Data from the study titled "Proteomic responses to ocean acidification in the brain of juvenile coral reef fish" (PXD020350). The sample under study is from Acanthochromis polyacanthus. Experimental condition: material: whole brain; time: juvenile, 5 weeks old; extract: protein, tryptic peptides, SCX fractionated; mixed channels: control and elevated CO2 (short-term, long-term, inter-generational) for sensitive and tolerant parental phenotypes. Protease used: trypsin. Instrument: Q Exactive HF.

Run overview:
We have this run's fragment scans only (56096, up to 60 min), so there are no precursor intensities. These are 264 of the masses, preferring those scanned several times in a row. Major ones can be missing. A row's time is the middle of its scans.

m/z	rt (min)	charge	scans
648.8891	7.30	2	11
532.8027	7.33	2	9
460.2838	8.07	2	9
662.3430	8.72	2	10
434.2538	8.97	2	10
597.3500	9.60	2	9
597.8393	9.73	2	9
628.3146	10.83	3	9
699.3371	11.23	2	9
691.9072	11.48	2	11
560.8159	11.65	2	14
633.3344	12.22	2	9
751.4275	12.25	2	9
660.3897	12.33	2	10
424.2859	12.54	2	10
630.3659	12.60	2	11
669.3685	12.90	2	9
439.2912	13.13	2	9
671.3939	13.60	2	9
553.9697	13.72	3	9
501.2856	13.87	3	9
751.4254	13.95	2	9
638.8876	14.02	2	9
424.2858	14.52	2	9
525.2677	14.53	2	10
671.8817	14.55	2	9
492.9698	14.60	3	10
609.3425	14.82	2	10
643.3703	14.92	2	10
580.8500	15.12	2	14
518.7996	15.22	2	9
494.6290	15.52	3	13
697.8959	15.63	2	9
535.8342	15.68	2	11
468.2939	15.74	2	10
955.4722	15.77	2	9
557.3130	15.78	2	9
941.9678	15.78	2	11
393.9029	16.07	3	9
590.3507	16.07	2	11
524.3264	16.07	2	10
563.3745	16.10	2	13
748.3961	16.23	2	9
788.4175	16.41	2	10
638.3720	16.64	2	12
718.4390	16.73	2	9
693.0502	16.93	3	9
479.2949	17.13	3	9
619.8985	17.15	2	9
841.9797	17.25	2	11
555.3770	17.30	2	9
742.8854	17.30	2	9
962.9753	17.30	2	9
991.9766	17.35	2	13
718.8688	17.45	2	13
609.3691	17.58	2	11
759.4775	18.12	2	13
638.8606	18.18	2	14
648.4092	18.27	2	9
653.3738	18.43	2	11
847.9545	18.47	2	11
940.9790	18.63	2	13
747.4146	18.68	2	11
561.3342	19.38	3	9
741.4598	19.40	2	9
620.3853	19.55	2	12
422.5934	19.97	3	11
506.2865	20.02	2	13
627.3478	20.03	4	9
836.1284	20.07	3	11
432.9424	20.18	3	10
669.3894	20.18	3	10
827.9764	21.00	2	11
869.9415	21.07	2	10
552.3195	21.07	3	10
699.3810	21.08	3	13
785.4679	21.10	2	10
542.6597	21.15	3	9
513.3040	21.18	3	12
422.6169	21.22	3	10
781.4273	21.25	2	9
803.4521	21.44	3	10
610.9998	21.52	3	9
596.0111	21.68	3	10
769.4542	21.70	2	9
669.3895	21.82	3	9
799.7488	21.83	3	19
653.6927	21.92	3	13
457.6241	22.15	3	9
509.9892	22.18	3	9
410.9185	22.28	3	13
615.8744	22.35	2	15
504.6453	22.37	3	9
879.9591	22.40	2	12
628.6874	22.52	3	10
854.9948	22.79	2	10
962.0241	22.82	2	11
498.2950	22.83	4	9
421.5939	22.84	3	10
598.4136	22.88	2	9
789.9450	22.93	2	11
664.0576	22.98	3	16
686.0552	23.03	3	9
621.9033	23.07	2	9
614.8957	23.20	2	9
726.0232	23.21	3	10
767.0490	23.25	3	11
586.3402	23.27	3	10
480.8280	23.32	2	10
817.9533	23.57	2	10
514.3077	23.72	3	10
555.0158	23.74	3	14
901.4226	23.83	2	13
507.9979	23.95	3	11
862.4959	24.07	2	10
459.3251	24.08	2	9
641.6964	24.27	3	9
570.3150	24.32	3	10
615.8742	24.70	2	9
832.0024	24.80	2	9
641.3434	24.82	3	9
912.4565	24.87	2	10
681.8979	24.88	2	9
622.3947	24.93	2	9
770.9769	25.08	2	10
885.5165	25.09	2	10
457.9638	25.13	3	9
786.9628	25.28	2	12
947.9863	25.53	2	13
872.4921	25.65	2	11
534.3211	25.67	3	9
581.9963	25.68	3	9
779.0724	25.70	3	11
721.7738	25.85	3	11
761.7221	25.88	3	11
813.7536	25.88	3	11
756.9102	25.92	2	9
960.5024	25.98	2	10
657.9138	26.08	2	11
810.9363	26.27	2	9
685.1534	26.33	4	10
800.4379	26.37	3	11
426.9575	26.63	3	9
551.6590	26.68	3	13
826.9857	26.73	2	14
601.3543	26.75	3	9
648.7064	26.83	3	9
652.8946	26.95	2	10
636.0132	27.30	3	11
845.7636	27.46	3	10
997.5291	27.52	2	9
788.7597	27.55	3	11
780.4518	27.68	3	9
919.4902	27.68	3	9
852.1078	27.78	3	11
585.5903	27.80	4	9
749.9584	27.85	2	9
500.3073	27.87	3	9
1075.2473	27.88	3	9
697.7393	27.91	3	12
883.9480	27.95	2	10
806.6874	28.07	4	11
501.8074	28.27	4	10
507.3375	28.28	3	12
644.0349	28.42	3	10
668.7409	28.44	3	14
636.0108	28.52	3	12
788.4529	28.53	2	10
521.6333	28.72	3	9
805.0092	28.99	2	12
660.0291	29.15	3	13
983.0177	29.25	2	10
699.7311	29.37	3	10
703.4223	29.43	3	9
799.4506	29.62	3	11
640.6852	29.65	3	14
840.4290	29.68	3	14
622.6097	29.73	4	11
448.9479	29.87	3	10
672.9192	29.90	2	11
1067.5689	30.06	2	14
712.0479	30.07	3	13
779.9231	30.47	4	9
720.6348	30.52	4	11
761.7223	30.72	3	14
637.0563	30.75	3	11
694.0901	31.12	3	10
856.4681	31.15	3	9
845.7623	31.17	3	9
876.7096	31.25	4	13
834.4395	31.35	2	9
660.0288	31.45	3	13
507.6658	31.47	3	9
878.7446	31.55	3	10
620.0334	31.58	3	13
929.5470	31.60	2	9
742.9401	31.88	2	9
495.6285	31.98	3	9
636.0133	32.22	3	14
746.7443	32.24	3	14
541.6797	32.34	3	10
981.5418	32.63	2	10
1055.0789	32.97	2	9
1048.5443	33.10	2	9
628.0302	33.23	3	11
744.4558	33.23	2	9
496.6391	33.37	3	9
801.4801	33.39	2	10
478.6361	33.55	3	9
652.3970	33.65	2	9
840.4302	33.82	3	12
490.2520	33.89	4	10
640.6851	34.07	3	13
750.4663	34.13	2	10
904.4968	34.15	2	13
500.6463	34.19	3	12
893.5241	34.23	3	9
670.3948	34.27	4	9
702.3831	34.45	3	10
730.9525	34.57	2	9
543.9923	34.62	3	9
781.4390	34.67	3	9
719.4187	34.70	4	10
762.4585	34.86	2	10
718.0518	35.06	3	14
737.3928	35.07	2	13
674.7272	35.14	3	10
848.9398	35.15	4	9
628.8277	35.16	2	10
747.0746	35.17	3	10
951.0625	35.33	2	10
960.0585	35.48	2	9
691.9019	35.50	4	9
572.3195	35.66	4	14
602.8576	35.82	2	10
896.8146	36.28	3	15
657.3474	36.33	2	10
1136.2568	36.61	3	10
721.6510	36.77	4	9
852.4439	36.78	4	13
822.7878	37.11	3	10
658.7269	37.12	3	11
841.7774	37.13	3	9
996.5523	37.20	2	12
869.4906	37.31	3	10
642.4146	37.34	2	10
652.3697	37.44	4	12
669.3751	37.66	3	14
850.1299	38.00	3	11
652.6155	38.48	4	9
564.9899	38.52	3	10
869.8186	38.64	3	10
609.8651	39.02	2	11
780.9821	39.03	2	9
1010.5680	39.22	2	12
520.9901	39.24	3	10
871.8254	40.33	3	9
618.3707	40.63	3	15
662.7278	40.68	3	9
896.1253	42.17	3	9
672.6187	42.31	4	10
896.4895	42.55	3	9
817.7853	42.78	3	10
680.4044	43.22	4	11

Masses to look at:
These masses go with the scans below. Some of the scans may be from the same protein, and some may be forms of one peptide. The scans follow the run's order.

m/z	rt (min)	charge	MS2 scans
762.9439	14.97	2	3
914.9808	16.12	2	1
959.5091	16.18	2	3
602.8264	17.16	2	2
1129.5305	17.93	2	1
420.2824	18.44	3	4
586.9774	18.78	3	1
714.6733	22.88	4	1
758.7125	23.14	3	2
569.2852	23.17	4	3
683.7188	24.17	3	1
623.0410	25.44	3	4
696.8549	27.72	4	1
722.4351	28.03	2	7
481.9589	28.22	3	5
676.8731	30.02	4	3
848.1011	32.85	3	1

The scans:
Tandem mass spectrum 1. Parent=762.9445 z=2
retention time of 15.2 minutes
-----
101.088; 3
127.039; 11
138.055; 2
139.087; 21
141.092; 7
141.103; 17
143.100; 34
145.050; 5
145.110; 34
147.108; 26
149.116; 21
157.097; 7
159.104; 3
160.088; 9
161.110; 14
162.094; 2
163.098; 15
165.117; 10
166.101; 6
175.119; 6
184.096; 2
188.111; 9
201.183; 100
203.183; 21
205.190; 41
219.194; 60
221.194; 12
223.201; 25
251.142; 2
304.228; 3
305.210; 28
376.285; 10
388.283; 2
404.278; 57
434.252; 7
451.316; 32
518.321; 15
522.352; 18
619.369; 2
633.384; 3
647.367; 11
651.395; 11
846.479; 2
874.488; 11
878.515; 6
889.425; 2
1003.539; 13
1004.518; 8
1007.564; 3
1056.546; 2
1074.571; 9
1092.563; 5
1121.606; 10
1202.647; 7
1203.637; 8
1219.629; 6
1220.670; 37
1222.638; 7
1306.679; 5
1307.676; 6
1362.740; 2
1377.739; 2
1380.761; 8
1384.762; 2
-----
Interpreted peaks: y1 at 451.316, y2 at 522.352, y3 at 651.395, y5 at 878.515, y6 at 1007.564, y7 at 1121.606, b1 at 404.278, b2 at 518.321, b3 at 647.367, b5 at 874.488, b6 at 1003.539, b7 at 1074.571, y3-H2O at 633.384, a1 at 376.285, a3 at 619.369, cleaved tag at 305.210
Proposed peptide: (itraq8)-VNENIEAK(itraq8)
Est. probability: 99%

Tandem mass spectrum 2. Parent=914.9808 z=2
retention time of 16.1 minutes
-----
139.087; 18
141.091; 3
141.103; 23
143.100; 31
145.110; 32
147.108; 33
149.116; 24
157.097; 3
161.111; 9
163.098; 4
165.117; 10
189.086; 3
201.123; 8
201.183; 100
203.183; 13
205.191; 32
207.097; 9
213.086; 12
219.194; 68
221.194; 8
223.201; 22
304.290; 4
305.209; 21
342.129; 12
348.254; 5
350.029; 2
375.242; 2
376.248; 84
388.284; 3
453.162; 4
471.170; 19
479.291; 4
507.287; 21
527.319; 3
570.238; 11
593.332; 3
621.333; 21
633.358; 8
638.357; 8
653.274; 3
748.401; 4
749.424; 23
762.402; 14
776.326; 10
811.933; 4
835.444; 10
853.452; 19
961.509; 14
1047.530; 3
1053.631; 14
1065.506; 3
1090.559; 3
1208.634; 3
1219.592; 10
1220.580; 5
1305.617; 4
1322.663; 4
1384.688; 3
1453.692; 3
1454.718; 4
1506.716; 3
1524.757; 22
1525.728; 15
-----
Interpreted peaks: y2 at 207.097, y7 at 776.326, y8 at 1208.634, y9 at 1322.663, y10 at 1453.692, b1 at 376.248, b2 at 507.287, b3 at 621.333, b4 at 1053.631, b6++ at 633.358, b8++ at 762.402, b9++ at 811.933, y2-H2O at 189.086, b10-H2O++ at 853.452, a1 at 348.254, a2 at 479.291, a3 at 593.332, internal PDE at 342.129, internal PDEE at 471.170, internal PDEEV at 570.238, cleaved tag at 305.209
Proposed peptide: (itraq8)-AMNK(itraq8)PDEEVTS
Est. probability: 99%

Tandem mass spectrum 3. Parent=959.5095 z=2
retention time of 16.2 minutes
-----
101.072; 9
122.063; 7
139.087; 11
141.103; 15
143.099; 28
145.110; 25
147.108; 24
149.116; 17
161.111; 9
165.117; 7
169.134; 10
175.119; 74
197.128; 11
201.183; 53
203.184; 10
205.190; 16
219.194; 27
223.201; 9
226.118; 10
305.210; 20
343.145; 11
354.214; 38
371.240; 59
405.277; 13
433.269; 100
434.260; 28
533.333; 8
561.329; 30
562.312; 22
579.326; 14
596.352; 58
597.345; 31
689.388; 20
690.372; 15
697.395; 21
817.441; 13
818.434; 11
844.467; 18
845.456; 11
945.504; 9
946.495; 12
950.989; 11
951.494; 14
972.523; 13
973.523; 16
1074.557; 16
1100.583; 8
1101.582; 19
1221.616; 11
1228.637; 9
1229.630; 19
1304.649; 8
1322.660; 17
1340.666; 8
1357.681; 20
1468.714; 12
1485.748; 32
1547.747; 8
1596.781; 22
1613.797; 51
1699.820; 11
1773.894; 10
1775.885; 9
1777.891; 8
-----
Interpreted peaks: y1 at 175.119, y3 at 371.240, y5 at 596.352, y6 at 697.395, y7 at 844.467, y8 at 972.523, y9 at 1100.583, y10 at 1228.637, b1 at 433.269, b2 at 561.329, b3 at 689.388, b4 at 817.441, b5 at 945.504, y3-NH3 at 354.214, y5-NH3 at 579.326, b8-NH3 at 1304.649, a1 at 405.277, a2 at 533.333, imm Q at 101.072, cleaved tag at 305.210, y8 isotope at 973.523, y9 isotope at 1101.582
Proposed peptide: (itraq8)-QQQQQQFTPQPVR as its M+1 isotope
Est. probability: 90%
Probably co-isolated: (itraq8)-QQQEM(ox)M(ox)QAK(itraq8)R, 2+, precursor 959.51. Ions: b4 at 818.434, y7 at 1229.630, y8 at 1357.681, y9 at 1485.748

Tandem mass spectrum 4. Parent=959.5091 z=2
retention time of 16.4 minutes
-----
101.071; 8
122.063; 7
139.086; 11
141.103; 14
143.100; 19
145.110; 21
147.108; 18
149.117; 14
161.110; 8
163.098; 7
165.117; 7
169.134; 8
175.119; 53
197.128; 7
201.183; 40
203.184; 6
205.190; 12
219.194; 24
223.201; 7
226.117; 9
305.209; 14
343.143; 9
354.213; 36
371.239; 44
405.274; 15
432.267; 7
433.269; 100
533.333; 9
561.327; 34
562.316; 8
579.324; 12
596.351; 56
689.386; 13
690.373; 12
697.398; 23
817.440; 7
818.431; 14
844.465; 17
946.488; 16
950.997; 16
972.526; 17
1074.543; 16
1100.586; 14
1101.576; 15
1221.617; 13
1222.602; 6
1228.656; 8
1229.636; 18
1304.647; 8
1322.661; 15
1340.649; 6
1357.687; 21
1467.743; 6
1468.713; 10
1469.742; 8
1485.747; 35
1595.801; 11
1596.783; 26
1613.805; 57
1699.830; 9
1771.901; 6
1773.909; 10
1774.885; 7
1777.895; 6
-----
Interpreted peaks: y1 at 175.119, y3 at 371.239, y5 at 596.351, y6 at 697.398, y7 at 844.465, y8 at 972.526, y9 at 1100.586, y10 at 1228.656, b1 at 433.269, b2 at 561.327, b3 at 689.386, b4 at 817.440, y3-NH3 at 354.213, y5-NH3 at 579.324, y12-NH3 at 1467.743, b8-NH3 at 1304.647, a1 at 405.274, a2 at 533.333, internal PV-CO at 169.134, internal PV at 197.128, internal PQ at 226.117, imm Q at 101.071, cleaved tag at 305.209
Proposed peptide: (itraq8)-QQQQQQFTPQPVR as its M+1 isotope
Est. probability: 90%
Other candidates: (itraq8)-QQQEM(ox)M(ox)QAK(itraq8)R 5%
Another sequence also explains some of the peaks.

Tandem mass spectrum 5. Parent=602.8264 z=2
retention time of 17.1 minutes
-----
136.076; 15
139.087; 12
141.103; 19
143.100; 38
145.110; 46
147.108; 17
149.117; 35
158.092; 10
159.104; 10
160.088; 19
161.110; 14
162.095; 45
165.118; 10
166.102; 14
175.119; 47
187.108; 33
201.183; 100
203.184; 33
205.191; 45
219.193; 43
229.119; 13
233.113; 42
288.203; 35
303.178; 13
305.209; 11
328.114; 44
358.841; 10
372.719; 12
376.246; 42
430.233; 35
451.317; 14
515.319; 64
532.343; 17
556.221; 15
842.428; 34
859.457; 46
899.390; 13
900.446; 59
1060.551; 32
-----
Interpreted peaks: y2 at 233.113, b1 at 376.246, b2 at 532.343, b4++ at 372.719, b5 at 859.457, b5++ at 430.233, b2-NH3 at 515.319, b5-NH3 at 842.428, internal PDD at 328.114, internal PDDLD at 556.221
Proposed peptide: (itraq8)-ARPDDLDV
Est. probability: 95%

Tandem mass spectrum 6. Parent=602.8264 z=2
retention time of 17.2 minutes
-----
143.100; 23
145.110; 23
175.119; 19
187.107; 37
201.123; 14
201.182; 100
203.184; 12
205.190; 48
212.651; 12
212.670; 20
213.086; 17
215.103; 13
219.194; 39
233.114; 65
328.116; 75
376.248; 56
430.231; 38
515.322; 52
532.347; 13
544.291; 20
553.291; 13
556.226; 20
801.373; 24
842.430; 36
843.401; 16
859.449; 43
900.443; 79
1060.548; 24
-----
The same precursor as scan 5 and at about the same time. The peaks in common include that scan's b1, b2, b5, b5++ and y2.
Interpreted peaks: y2 at 233.114, b1 at 376.248, b2 at 532.347, b5 at 859.449, b5++ at 430.231, b7++ at 544.291, y2-H2O at 215.103, b2-NH3 at 515.322, b5-NH3 at 842.430, internal PDDLD at 556.226
Proposed peptide: (itraq8)-ARPDDLDV
Est. probability: 99%

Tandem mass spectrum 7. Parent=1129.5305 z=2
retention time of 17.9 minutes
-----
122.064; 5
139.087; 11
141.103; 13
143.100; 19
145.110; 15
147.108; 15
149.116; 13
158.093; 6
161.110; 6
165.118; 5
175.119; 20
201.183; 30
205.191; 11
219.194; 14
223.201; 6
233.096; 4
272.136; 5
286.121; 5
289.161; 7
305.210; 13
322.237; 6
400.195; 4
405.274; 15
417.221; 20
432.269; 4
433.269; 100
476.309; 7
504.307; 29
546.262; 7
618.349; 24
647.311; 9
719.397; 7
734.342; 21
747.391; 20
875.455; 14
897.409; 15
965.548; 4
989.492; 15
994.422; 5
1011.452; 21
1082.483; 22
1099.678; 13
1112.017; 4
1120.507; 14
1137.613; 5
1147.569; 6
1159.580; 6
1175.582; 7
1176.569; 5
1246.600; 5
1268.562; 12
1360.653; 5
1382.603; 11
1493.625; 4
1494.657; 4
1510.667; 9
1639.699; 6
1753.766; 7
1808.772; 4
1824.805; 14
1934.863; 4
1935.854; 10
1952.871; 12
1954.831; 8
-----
Interpreted peaks: y1 at 175.119, y2 at 289.161, y3 at 417.221, y4 at 546.262, y5 at 647.311, y6 at 734.342, y7 at 897.409, y8 at 1011.452, y9 at 1082.483, y10 at 1268.562, y11 at 1382.603, y12 at 1510.667, y13 at 1639.699, y14 at 1753.766, y15 at 1824.805, b1 at 433.269, b2 at 504.307, b3 at 618.349, b4 at 747.391, b5 at 875.455, b6 at 989.492, b7 at 1175.582, b8 at 1246.600, b9 at 1360.653, y1-NH3 at 158.093, y2-NH3 at 272.136, y3-NH3 at 400.195, y8-NH3 at 994.422, y12-NH3 at 1493.625, a1 at 405.274, a2 at 476.309, a4 at 719.397, precursor-NH3++ at 1120.507, cleaved tag at 305.210
Proposed peptide: (itraq8)-QANEQNWANYSTEQNR as its M+1 isotope
Est. probability: 99%

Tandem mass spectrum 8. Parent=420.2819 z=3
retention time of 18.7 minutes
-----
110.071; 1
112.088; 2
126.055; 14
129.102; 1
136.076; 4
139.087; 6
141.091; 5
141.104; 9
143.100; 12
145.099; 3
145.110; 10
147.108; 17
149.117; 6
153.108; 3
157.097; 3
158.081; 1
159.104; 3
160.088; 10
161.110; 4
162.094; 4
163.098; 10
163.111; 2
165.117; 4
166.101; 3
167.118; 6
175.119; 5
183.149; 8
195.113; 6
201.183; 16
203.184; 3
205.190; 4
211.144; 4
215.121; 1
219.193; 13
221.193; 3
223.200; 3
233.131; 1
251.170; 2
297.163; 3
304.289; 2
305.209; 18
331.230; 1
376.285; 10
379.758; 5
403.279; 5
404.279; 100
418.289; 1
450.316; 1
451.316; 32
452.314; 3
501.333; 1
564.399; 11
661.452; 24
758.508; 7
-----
Interpreted peaks: no assignments
Proposed peptide: unknown

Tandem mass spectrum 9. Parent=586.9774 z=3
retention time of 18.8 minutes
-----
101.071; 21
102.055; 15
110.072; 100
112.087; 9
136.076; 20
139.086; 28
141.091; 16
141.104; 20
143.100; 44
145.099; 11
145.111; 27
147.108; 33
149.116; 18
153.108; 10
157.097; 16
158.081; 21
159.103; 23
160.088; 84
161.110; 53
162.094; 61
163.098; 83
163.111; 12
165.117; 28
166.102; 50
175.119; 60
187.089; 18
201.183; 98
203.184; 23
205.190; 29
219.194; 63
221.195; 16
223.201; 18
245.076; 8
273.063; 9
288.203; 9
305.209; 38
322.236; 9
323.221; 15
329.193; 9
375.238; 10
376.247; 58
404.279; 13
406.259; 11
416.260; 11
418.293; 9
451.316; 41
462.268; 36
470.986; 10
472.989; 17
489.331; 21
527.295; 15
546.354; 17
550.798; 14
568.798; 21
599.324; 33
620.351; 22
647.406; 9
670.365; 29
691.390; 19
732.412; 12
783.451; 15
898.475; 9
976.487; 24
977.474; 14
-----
Interpreted peaks: y1 at 175.119, y2 at 288.203, y3 at 375.238, y4 at 462.268, y5 at 599.324, y6 at 670.365, y7 at 783.451, y8 at 898.475, b1 at 376.247, b2 at 489.331, b3 at 546.354, b5 at 732.412, b7 at 976.487, imm E at 102.055, imm H at 110.072, imm R-NH3 at 112.087
Proposed peptide: (itraq8)-AIGADEDLAHSSIR
Est. probability: 99%

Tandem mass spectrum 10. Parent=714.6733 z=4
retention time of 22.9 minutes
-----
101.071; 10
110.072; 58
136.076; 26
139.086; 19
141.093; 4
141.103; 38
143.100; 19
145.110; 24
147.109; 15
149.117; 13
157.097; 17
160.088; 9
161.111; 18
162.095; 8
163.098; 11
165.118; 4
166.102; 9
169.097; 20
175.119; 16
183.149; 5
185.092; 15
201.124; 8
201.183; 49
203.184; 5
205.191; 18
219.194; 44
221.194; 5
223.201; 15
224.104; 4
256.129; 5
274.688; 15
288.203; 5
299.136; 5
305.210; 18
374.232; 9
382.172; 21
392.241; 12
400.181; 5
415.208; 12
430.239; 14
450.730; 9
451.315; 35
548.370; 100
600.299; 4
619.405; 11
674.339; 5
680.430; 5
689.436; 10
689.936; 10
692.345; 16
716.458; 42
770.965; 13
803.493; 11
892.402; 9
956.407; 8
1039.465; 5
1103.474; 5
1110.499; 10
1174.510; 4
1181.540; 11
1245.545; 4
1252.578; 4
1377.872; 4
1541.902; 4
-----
Interpreted peaks: y1 at 451.315, y2 at 548.370, y2++ at 274.688, y3 at 619.405, y4 at 716.458, y5 at 803.493, b7 at 1377.872, b7++ at 689.436, b8++ at 770.965, b7-H2O++ at 680.430, internal SPA at 256.129, internal PSGG at 299.136, internal PSGGT at 400.181, imm Q at 101.071, imm Y at 136.076, cleaved tag at 305.210, b7++ isotope at 689.936
Proposed peptide: (itraq8)-GK(itraq8)QQLTLYPSGGTLSPAPK(itraq8)
Est. probability: 90%

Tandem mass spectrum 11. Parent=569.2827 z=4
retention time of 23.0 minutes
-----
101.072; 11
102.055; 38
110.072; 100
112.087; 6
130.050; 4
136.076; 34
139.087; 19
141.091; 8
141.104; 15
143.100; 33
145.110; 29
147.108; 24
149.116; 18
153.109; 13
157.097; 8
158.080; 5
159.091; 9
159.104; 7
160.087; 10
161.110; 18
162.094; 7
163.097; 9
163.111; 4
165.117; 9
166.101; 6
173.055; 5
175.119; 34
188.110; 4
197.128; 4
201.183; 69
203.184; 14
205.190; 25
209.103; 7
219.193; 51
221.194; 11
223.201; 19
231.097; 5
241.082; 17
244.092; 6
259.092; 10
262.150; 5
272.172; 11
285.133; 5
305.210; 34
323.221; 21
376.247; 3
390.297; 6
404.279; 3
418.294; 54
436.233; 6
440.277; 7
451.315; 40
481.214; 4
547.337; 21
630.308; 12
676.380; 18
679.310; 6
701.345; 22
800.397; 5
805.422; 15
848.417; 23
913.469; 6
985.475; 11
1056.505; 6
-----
Interpreted peaks: y1 at 175.119, y3 at 436.233, y5 at 630.308, y6 at 701.345, y7 at 848.417, y8 at 985.475, y9 at 1056.505, b1 at 418.294, b2 at 547.337, b3 at 676.380, b4 at 805.422, a1 at 390.297, imm Q at 101.072, imm E at 102.055, imm H at 110.072, imm R-NH3 at 112.087, cleaved tag at 305.210
Proposed peptide: (itraq8)-IEEELGDQAHFAGHNFR
Est. probability: 99%

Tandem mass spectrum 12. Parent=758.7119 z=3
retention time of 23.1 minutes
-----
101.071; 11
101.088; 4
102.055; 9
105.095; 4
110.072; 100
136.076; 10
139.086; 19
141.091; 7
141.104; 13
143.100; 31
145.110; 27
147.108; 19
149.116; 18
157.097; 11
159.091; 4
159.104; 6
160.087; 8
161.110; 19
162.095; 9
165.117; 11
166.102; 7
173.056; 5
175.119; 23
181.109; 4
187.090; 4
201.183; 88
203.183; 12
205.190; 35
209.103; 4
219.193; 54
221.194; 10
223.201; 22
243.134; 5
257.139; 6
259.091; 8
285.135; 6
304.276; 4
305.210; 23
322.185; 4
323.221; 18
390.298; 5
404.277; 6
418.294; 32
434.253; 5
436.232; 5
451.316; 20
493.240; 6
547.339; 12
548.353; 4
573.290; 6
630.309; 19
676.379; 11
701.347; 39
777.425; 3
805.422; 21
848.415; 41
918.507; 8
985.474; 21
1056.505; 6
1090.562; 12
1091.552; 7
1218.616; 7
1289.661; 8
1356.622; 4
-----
The same neutral mass as scan 11, in a different charge state and at about the same time. The peaks in common include that scan's b4, y1, y3, y5, y6, y7, y8 and y9.
Interpreted peaks: y1 at 175.119, y2 at 322.185, y3 at 436.232, y4 at 573.290, y5 at 630.309, y6 at 701.347, y7 at 848.415, y8 at 985.474, y8++ at 493.240, y9 at 1056.505, y12 at 1356.622, b1 at 418.294, b2 at 547.339, b3 at 676.379, b4 at 805.422, b5 at 918.507, b7 at 1090.562, b8 at 1218.616, b9 at 1289.661, a1 at 390.298, a4 at 777.425, imm Q at 101.071, imm E at 102.055, imm H at 110.072, cleaved tag at 305.210
Proposed peptide: (itraq8)-IEEELGDQAHFAGHNFR
Est. probability: 99%

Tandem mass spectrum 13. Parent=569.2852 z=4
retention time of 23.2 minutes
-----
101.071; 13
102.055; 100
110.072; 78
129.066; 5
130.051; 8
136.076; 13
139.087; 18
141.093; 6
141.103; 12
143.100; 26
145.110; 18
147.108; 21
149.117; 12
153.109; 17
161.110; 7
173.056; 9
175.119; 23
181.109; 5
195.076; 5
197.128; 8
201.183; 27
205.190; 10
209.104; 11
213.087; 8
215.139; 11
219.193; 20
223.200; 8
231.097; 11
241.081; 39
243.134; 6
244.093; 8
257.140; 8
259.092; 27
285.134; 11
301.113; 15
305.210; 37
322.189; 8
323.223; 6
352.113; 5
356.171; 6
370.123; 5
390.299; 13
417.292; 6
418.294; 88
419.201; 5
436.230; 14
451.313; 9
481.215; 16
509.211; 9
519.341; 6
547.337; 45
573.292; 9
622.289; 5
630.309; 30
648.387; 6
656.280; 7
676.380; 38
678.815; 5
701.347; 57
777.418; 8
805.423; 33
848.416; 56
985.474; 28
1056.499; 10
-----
The same neutral mass as scan 12, at another charge and at about the same time. Recurring here: scan 12's y2, y3, y4, y5, y6, y7, y8 and y9.
Interpreted peaks: y1 at 175.119, y2 at 322.189, y3 at 436.230, y4 at 573.292, y5 at 630.309, y6 at 701.347, y7 at 848.416, y8 at 985.474, y9 at 1056.499, y12++ at 678.815, b1 at 418.294, b2 at 547.337, b3 at 676.380, b4 at 805.423, y3-NH3 at 419.201, a1 at 390.299, a2 at 519.341, a3 at 648.387, internal AG at 129.066, internal GD at 173.056, internal AH-CO at 181.109, internal AH at 209.104, internal EL-CO at 215.139, internal EE-CO at 231.097, internal EE-H2O at 241.081, internal EL at 243.134, internal DQ at 244.093, internal HF-CO at 257.140, internal EE at 259.092, internal HF at 285.134, internal GDQ at 301.113, internal AHF at 356.171, imm Q at 101.071, imm E at 102.055, imm H at 110.072, cleaved tag at 305.210
Proposed peptide: (itraq8)-IEEELGDQAHFAGHNFR
Est. probability: 99%

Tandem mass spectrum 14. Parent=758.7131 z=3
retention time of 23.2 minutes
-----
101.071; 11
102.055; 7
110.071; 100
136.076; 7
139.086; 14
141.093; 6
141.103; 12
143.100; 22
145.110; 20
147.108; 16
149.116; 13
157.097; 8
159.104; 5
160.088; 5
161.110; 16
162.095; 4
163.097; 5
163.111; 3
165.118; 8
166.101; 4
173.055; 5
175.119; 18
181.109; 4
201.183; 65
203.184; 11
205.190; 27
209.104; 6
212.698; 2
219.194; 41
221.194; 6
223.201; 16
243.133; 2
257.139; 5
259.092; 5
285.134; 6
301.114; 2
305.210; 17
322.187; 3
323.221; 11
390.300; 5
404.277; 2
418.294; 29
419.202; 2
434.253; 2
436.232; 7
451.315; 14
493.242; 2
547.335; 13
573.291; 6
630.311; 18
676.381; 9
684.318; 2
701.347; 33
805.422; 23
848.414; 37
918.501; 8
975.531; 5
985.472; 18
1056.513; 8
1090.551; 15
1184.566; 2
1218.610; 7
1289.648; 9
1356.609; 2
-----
The same precursor as scan 12 and at about the same time. The peaks in common include scan 12's y4, y5, y6, y7, y8, y8++, y9 and y12.
Interpreted peaks: y1 at 175.119, y2 at 322.187, y3 at 436.232, y4 at 573.291, y5 at 630.311, y6 at 701.347, y7 at 848.414, y8 at 985.472, y8++ at 493.242, y9 at 1056.513, y10 at 1184.566, y12 at 1356.609, b1 at 418.294, b2 at 547.335, b3 at 676.381, b4 at 805.422, b5 at 918.501, b6 at 975.531, b7 at 1090.551, b8 at 1218.610, b9 at 1289.648, y3-NH3 at 419.202, y6-NH3 at 684.318, a1 at 390.300, internal GD at 173.055, internal AH-CO at 181.109, internal AH at 209.104, internal EL at 243.133, internal HF-CO at 257.139, internal EE at 259.092, internal HF at 285.134, internal GDQ at 301.114, imm Q at 101.071, imm E at 102.055, imm H at 110.071, cleaved tag at 305.210
Proposed peptide: (itraq8)-IEEELGDQAHFAGHNFR
Est. probability: 99%

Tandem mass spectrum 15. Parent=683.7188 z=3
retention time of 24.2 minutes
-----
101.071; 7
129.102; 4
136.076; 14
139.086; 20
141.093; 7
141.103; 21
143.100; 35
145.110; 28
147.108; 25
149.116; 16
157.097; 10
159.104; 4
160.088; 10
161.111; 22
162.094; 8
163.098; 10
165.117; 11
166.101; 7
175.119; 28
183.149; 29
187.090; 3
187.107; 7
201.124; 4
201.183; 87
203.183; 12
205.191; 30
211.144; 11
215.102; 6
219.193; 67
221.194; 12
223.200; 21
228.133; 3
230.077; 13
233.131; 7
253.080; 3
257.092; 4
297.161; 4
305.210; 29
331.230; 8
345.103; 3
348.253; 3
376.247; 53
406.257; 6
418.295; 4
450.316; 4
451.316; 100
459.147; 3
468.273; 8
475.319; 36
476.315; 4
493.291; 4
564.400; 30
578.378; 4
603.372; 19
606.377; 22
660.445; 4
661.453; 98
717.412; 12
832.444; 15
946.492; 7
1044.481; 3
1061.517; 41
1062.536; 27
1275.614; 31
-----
Interpreted peaks: y1 at 451.316, y2 at 564.400, y3 at 661.453, y3++ at 331.230, b1 at 376.247, b2 at 475.319, b3 at 603.372, b4 at 717.412, b5 at 832.444, b7 at 946.492, b8 at 1061.517, b10 at 1275.614, b8-NH3 at 1044.481, a1 at 348.253, internal DGG at 230.077, internal DGGD at 345.103, imm Q at 101.071, cleaved tag at 305.210
Proposed peptide: (itraq8)-AVQNDGGDVDIPLK(itraq8)
Est. probability: 99%

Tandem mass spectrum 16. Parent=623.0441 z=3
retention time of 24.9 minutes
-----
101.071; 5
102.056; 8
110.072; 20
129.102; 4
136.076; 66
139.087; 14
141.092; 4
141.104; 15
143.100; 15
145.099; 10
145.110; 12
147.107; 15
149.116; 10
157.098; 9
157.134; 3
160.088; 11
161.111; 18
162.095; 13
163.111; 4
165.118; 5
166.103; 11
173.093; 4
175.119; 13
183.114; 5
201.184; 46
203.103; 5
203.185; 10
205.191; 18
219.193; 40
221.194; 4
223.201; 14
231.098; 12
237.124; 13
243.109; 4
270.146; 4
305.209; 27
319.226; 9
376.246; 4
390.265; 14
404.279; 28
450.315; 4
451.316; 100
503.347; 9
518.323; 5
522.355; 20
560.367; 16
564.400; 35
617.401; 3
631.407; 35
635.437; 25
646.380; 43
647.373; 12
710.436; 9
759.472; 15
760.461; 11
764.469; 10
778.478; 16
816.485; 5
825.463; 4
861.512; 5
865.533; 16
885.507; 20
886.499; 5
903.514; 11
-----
Interpreted peaks: y1 at 451.316, y2 at 564.400, y3 at 635.437, y5 at 865.533, b1 at 404.279, b2 at 518.323, b3 at 646.380, b4 at 759.472, b5 at 816.485, b6 at 903.514, b6-H2O at 885.507, b6-NH3 at 886.499, imm Q at 101.071, imm E at 102.056, cleaved tag at 305.209
Proposed peptide: (itraq8)-VNQIGSVTEAIK(itraq8)
Est. probability: 99%

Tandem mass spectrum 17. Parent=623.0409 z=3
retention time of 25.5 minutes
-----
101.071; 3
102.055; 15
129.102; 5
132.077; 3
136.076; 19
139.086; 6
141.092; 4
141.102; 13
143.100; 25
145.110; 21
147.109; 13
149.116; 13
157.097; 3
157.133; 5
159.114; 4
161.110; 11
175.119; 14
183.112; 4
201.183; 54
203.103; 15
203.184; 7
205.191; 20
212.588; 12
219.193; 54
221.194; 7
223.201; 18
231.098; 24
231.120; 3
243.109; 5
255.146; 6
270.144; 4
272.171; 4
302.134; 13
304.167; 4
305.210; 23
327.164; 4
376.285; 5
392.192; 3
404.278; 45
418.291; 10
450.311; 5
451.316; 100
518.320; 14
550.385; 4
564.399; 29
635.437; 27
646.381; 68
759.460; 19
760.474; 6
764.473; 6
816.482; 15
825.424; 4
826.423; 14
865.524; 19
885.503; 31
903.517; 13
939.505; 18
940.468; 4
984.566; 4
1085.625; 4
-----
Same precursor as scan 16. Shared peaks include scan 16's b3, b4, b5, b6, y1, y2, y3 and y5.
Interpreted peaks: y1 at 451.316, y2 at 564.399, y3 at 635.437, y4 at 764.473, y5 at 865.524, b1 at 404.278, b2 at 518.320, b3 at 646.381, b4 at 759.460, b5 at 816.482, b6 at 903.517, b6-H2O at 885.503, b7-H2O at 984.566, b8-H2O at 1085.625, a1 at 376.285, internal TE-CO at 203.103, internal TE at 231.098, internal NQ at 243.109, internal TEA at 302.134, imm Q at 101.071, imm E at 102.055, cleaved tag at 305.210
Proposed peptide: (itraq8)-VNQIGSVTEAIK(itraq8)
Est. probability: 99%

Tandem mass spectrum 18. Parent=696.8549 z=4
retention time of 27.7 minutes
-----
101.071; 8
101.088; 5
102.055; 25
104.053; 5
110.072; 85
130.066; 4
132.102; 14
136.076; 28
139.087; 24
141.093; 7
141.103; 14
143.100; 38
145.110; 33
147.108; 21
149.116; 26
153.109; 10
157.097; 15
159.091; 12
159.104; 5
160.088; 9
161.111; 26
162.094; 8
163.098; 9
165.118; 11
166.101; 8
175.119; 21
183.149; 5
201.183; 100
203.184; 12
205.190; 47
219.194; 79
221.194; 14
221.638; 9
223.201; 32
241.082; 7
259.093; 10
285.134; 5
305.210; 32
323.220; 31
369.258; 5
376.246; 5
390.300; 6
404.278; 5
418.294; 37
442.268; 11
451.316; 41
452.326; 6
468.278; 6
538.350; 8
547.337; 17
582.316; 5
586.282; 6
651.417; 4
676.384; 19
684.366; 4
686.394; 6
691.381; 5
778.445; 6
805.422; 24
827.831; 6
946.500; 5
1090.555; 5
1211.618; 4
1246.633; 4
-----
Compared with scan 14, this peptide measures about 510.27 Da heavier. Recurring here: that scan's b1, b2, b3, b4 and b7. Moved by the same mass: scan 14's y3 to 946.500 (y8 here), y6 to 1211.618 (y11 here).
Interpreted peaks: y1 at 132.102, y8 at 946.500, y11 at 1211.618, b1 at 418.294, b2 at 547.337, b3 at 676.384, b4 at 805.422, b7 at 1090.555, a1 at 390.300, imm Q at 101.071, imm E at 102.055, imm H at 110.072, cleaved tag at 305.210
Proposed peptide: (itraq8)-IEEELGDQAHFAGHNFRNPSVL
Est. probability: 90%

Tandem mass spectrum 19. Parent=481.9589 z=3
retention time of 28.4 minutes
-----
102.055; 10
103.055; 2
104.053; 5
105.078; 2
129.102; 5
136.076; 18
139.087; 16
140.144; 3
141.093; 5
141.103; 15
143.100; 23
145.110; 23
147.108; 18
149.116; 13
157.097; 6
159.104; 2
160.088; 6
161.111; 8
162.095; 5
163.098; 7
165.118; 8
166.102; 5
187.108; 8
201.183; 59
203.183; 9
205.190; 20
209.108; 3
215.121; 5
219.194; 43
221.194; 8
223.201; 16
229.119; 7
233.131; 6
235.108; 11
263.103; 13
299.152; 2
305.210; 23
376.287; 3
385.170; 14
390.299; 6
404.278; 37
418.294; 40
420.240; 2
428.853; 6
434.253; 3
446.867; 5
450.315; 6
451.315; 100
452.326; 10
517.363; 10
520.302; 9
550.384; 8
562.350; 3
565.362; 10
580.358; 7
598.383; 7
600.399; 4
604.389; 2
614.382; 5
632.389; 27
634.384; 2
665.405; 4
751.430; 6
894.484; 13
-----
Interpreted peaks: y1 at 451.315, y2 at 550.384, y3 at 665.405, b1 at 404.278, b2 at 517.363, b3 at 632.389, b5 at 894.484, b3-H2O at 614.382, a1 at 376.287, a3 at 604.389, cleaved tag at 305.210
Proposed peptide: (itraq8)-VLDFDVK(itraq8)
Est. probability: 99%

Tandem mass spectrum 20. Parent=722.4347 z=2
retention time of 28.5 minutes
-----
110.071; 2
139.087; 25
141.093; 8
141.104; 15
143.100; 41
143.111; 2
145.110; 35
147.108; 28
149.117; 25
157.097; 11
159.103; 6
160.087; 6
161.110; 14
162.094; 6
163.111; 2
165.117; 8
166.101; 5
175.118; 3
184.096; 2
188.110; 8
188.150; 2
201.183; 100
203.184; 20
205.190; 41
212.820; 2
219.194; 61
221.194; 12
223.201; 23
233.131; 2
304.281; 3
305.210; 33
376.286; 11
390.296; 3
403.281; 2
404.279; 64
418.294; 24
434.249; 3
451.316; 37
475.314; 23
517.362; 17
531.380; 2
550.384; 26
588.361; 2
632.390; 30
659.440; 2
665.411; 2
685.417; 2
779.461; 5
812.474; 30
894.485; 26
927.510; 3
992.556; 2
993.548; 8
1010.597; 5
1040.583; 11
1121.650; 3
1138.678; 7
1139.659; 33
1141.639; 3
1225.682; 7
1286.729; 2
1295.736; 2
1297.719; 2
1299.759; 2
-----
The same neutral mass as scan 19, at another charge and at about the same time. Recurring here: scan 19's b1, b2, b3, b5, y1, y2 and y3.
Interpreted peaks: y1 at 451.316, y2 at 550.384, y3 at 665.411, y4 at 812.474, y5 at 927.510, y6 at 1040.583, b1 at 404.279, b2 at 517.362, b3 at 632.390, b4 at 779.461, b5 at 894.485, b6 at 993.548, a1 at 376.286, cleaved tag at 305.210
Proposed peptide: (itraq8)-VLDFDVK(itraq8)
Est. probability: 99%

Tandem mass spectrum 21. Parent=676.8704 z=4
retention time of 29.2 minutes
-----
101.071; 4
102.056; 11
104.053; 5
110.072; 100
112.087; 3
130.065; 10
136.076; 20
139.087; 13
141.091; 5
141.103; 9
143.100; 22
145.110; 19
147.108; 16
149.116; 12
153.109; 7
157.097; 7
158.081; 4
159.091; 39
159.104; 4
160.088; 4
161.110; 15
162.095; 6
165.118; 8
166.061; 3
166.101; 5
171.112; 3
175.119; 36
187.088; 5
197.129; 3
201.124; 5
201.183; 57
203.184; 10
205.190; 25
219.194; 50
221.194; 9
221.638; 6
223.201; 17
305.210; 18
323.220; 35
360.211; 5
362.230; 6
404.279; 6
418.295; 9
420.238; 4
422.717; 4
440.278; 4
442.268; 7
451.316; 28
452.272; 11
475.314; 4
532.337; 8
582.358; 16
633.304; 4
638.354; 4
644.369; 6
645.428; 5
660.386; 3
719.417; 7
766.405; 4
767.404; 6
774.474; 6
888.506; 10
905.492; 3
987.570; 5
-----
Interpreted peaks: y1 at 451.316, y2 at 582.358, y3 at 719.417, y3++ at 360.211, y4 at 905.492, b1 at 362.230, b2 at 475.314, b3 at 532.337, b4 at 645.428, b5 at 774.474, b6 at 888.506, b7 at 987.570, imm E at 102.056, imm M at 104.053, imm H at 110.072, imm Y at 136.076, imm W at 159.091, cleaved tag at 305.210
Proposed peptide: (itraq8)-GIGIENVHYLNDGLWHMK(itraq8)
Est. probability: 99%

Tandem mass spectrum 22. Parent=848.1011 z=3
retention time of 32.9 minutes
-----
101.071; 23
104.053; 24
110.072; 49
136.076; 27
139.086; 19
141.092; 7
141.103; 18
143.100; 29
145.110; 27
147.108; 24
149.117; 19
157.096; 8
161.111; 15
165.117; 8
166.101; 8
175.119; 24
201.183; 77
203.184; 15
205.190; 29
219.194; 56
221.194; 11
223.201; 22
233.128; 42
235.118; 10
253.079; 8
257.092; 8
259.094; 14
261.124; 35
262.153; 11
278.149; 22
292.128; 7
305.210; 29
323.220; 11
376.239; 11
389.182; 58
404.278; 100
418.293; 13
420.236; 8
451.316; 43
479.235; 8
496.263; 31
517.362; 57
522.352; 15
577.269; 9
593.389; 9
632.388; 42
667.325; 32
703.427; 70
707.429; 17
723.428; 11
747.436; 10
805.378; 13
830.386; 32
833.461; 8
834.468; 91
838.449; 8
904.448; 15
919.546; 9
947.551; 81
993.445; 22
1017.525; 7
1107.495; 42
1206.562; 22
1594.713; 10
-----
Interpreted peaks: y1 at 175.119, y2 at 262.153, y4 at 496.263, y6 at 667.325, y7 at 830.386, y8 at 993.445, y9 at 1107.495, y10 at 1206.562, y13 at 1594.713, b1 at 404.278, b2 at 517.362, b3 at 632.388, b4 at 703.427, b5 at 834.468, b6 at 947.551, y4-NH3 at 479.235, internal PY-CO at 233.128, internal PH at 235.118, internal PY at 261.124, internal YQ at 292.128, internal PYQ at 389.182, imm Q at 101.071, imm M at 104.053, imm H at 110.072, imm Y at 136.076, cleaved tag at 305.210
Proposed peptide: (itraq8)-VLDAMLPYQVNYYGNPHSR as its M+1 isotope
Est. probability: 99%

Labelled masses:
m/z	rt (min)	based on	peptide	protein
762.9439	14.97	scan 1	(itraq8)-VNENIEAK(itraq8)	Delta(14)-sterol reductase LBR (A0A3Q1G8B5)
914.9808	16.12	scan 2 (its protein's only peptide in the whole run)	(itraq8)-AMNK(itraq8)PDEEVTS	Syntaxin-binding protein 1 (A0A3Q1GST0) (rests on one peptide)
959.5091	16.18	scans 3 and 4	(itraq8)-QQQQQQFTPQPVR as its M+1 isotope	Dihydropyrimidinase-related protein 2 (A0A3Q1EW07)
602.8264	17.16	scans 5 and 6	(itraq8)-ARPDDLDV	Gap junction protein (A0A3Q1GC38)
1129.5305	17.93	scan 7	(itraq8)-QANEQNWANYSTEQNR as its M+1 isotope	Gap junction protein (A0A3Q1GC38)
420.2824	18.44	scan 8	unknown	-
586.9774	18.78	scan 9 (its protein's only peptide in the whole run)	(itraq8)-AIGADEDLAHSSIR	Cysteine desulfurase (A0A3Q1FUM7) (rests on one peptide)
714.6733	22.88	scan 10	(itraq8)-GK(itraq8)QQLTLYPSGGTLSPAPK(itraq8)	Gap junction protein (A0A3Q1GC38)
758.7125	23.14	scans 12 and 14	(itraq8)-IEEELGDQAHFAGHNFR	phosphopyruvate hydratase (A0A3Q1HJW2)
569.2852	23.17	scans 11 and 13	(itraq8)-IEEELGDQAHFAGHNFR	phosphopyruvate hydratase (A0A3Q1HJW2)
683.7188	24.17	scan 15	(itraq8)-AVQNDGGDVDIPLK(itraq8)	Gap junction protein (A0A3Q1GC38)
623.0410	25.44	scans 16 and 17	(itraq8)-VNQIGSVTEAIK(itraq8)	phosphopyruvate hydratase (A0A3Q1HJW2)
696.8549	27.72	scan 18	(itraq8)-IEEELGDQAHFAGHNFRNPSVL	phosphopyruvate hydratase (A0A3Q1HJW2)
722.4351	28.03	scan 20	(itraq8)-VLDFDVK(itraq8)	Delta(14)-sterol reductase LBR (A0A3Q1G8B5)
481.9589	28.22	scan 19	(itraq8)-VLDFDVK(itraq8)	Delta(14)-sterol reductase LBR (A0A3Q1G8B5)
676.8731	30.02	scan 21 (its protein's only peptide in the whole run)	(itraq8)-GIGIENVHYLNDGLWHMK(itraq8)	Malignant T-cell-amplified sequence (A0A3Q1GBY9) (rests on one peptide)
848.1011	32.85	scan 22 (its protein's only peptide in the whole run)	(itraq8)-VLDAMLPYQVNYYGNPHSR as its M+1 isotope	Cysteine desulfurase (A0A3Q1FUM7) (rests on one peptide)

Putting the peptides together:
- Scans 1, 19 and 20: 2 peptides of Delta(14)-sterol reductase LBR (A0A3Q1G8B5). These scans cover residues 58-64 and 184-191 of its 647 residues.
- Scans 5, 6, 7, 10 and 15: 4 peptides of Gap junction protein (A0A3Q1GC38). These scans cover residues 115-128, 242-260, 306-321 and 381-388 of its 388 residues.
- Scans 9 and 22: 2 peptides of Cysteine desulfurase (A0A3Q1FUM7). These scans cover residues 65-83 and 386-399 of its 449 residues.
- Scans 11, 12, 13, 14, 16, 17 and 18: 3 peptides of phosphopyruvate hydratase (A0A3Q1HJW2). These scans cover residues 370-381 and 439-460 of its 460 residues.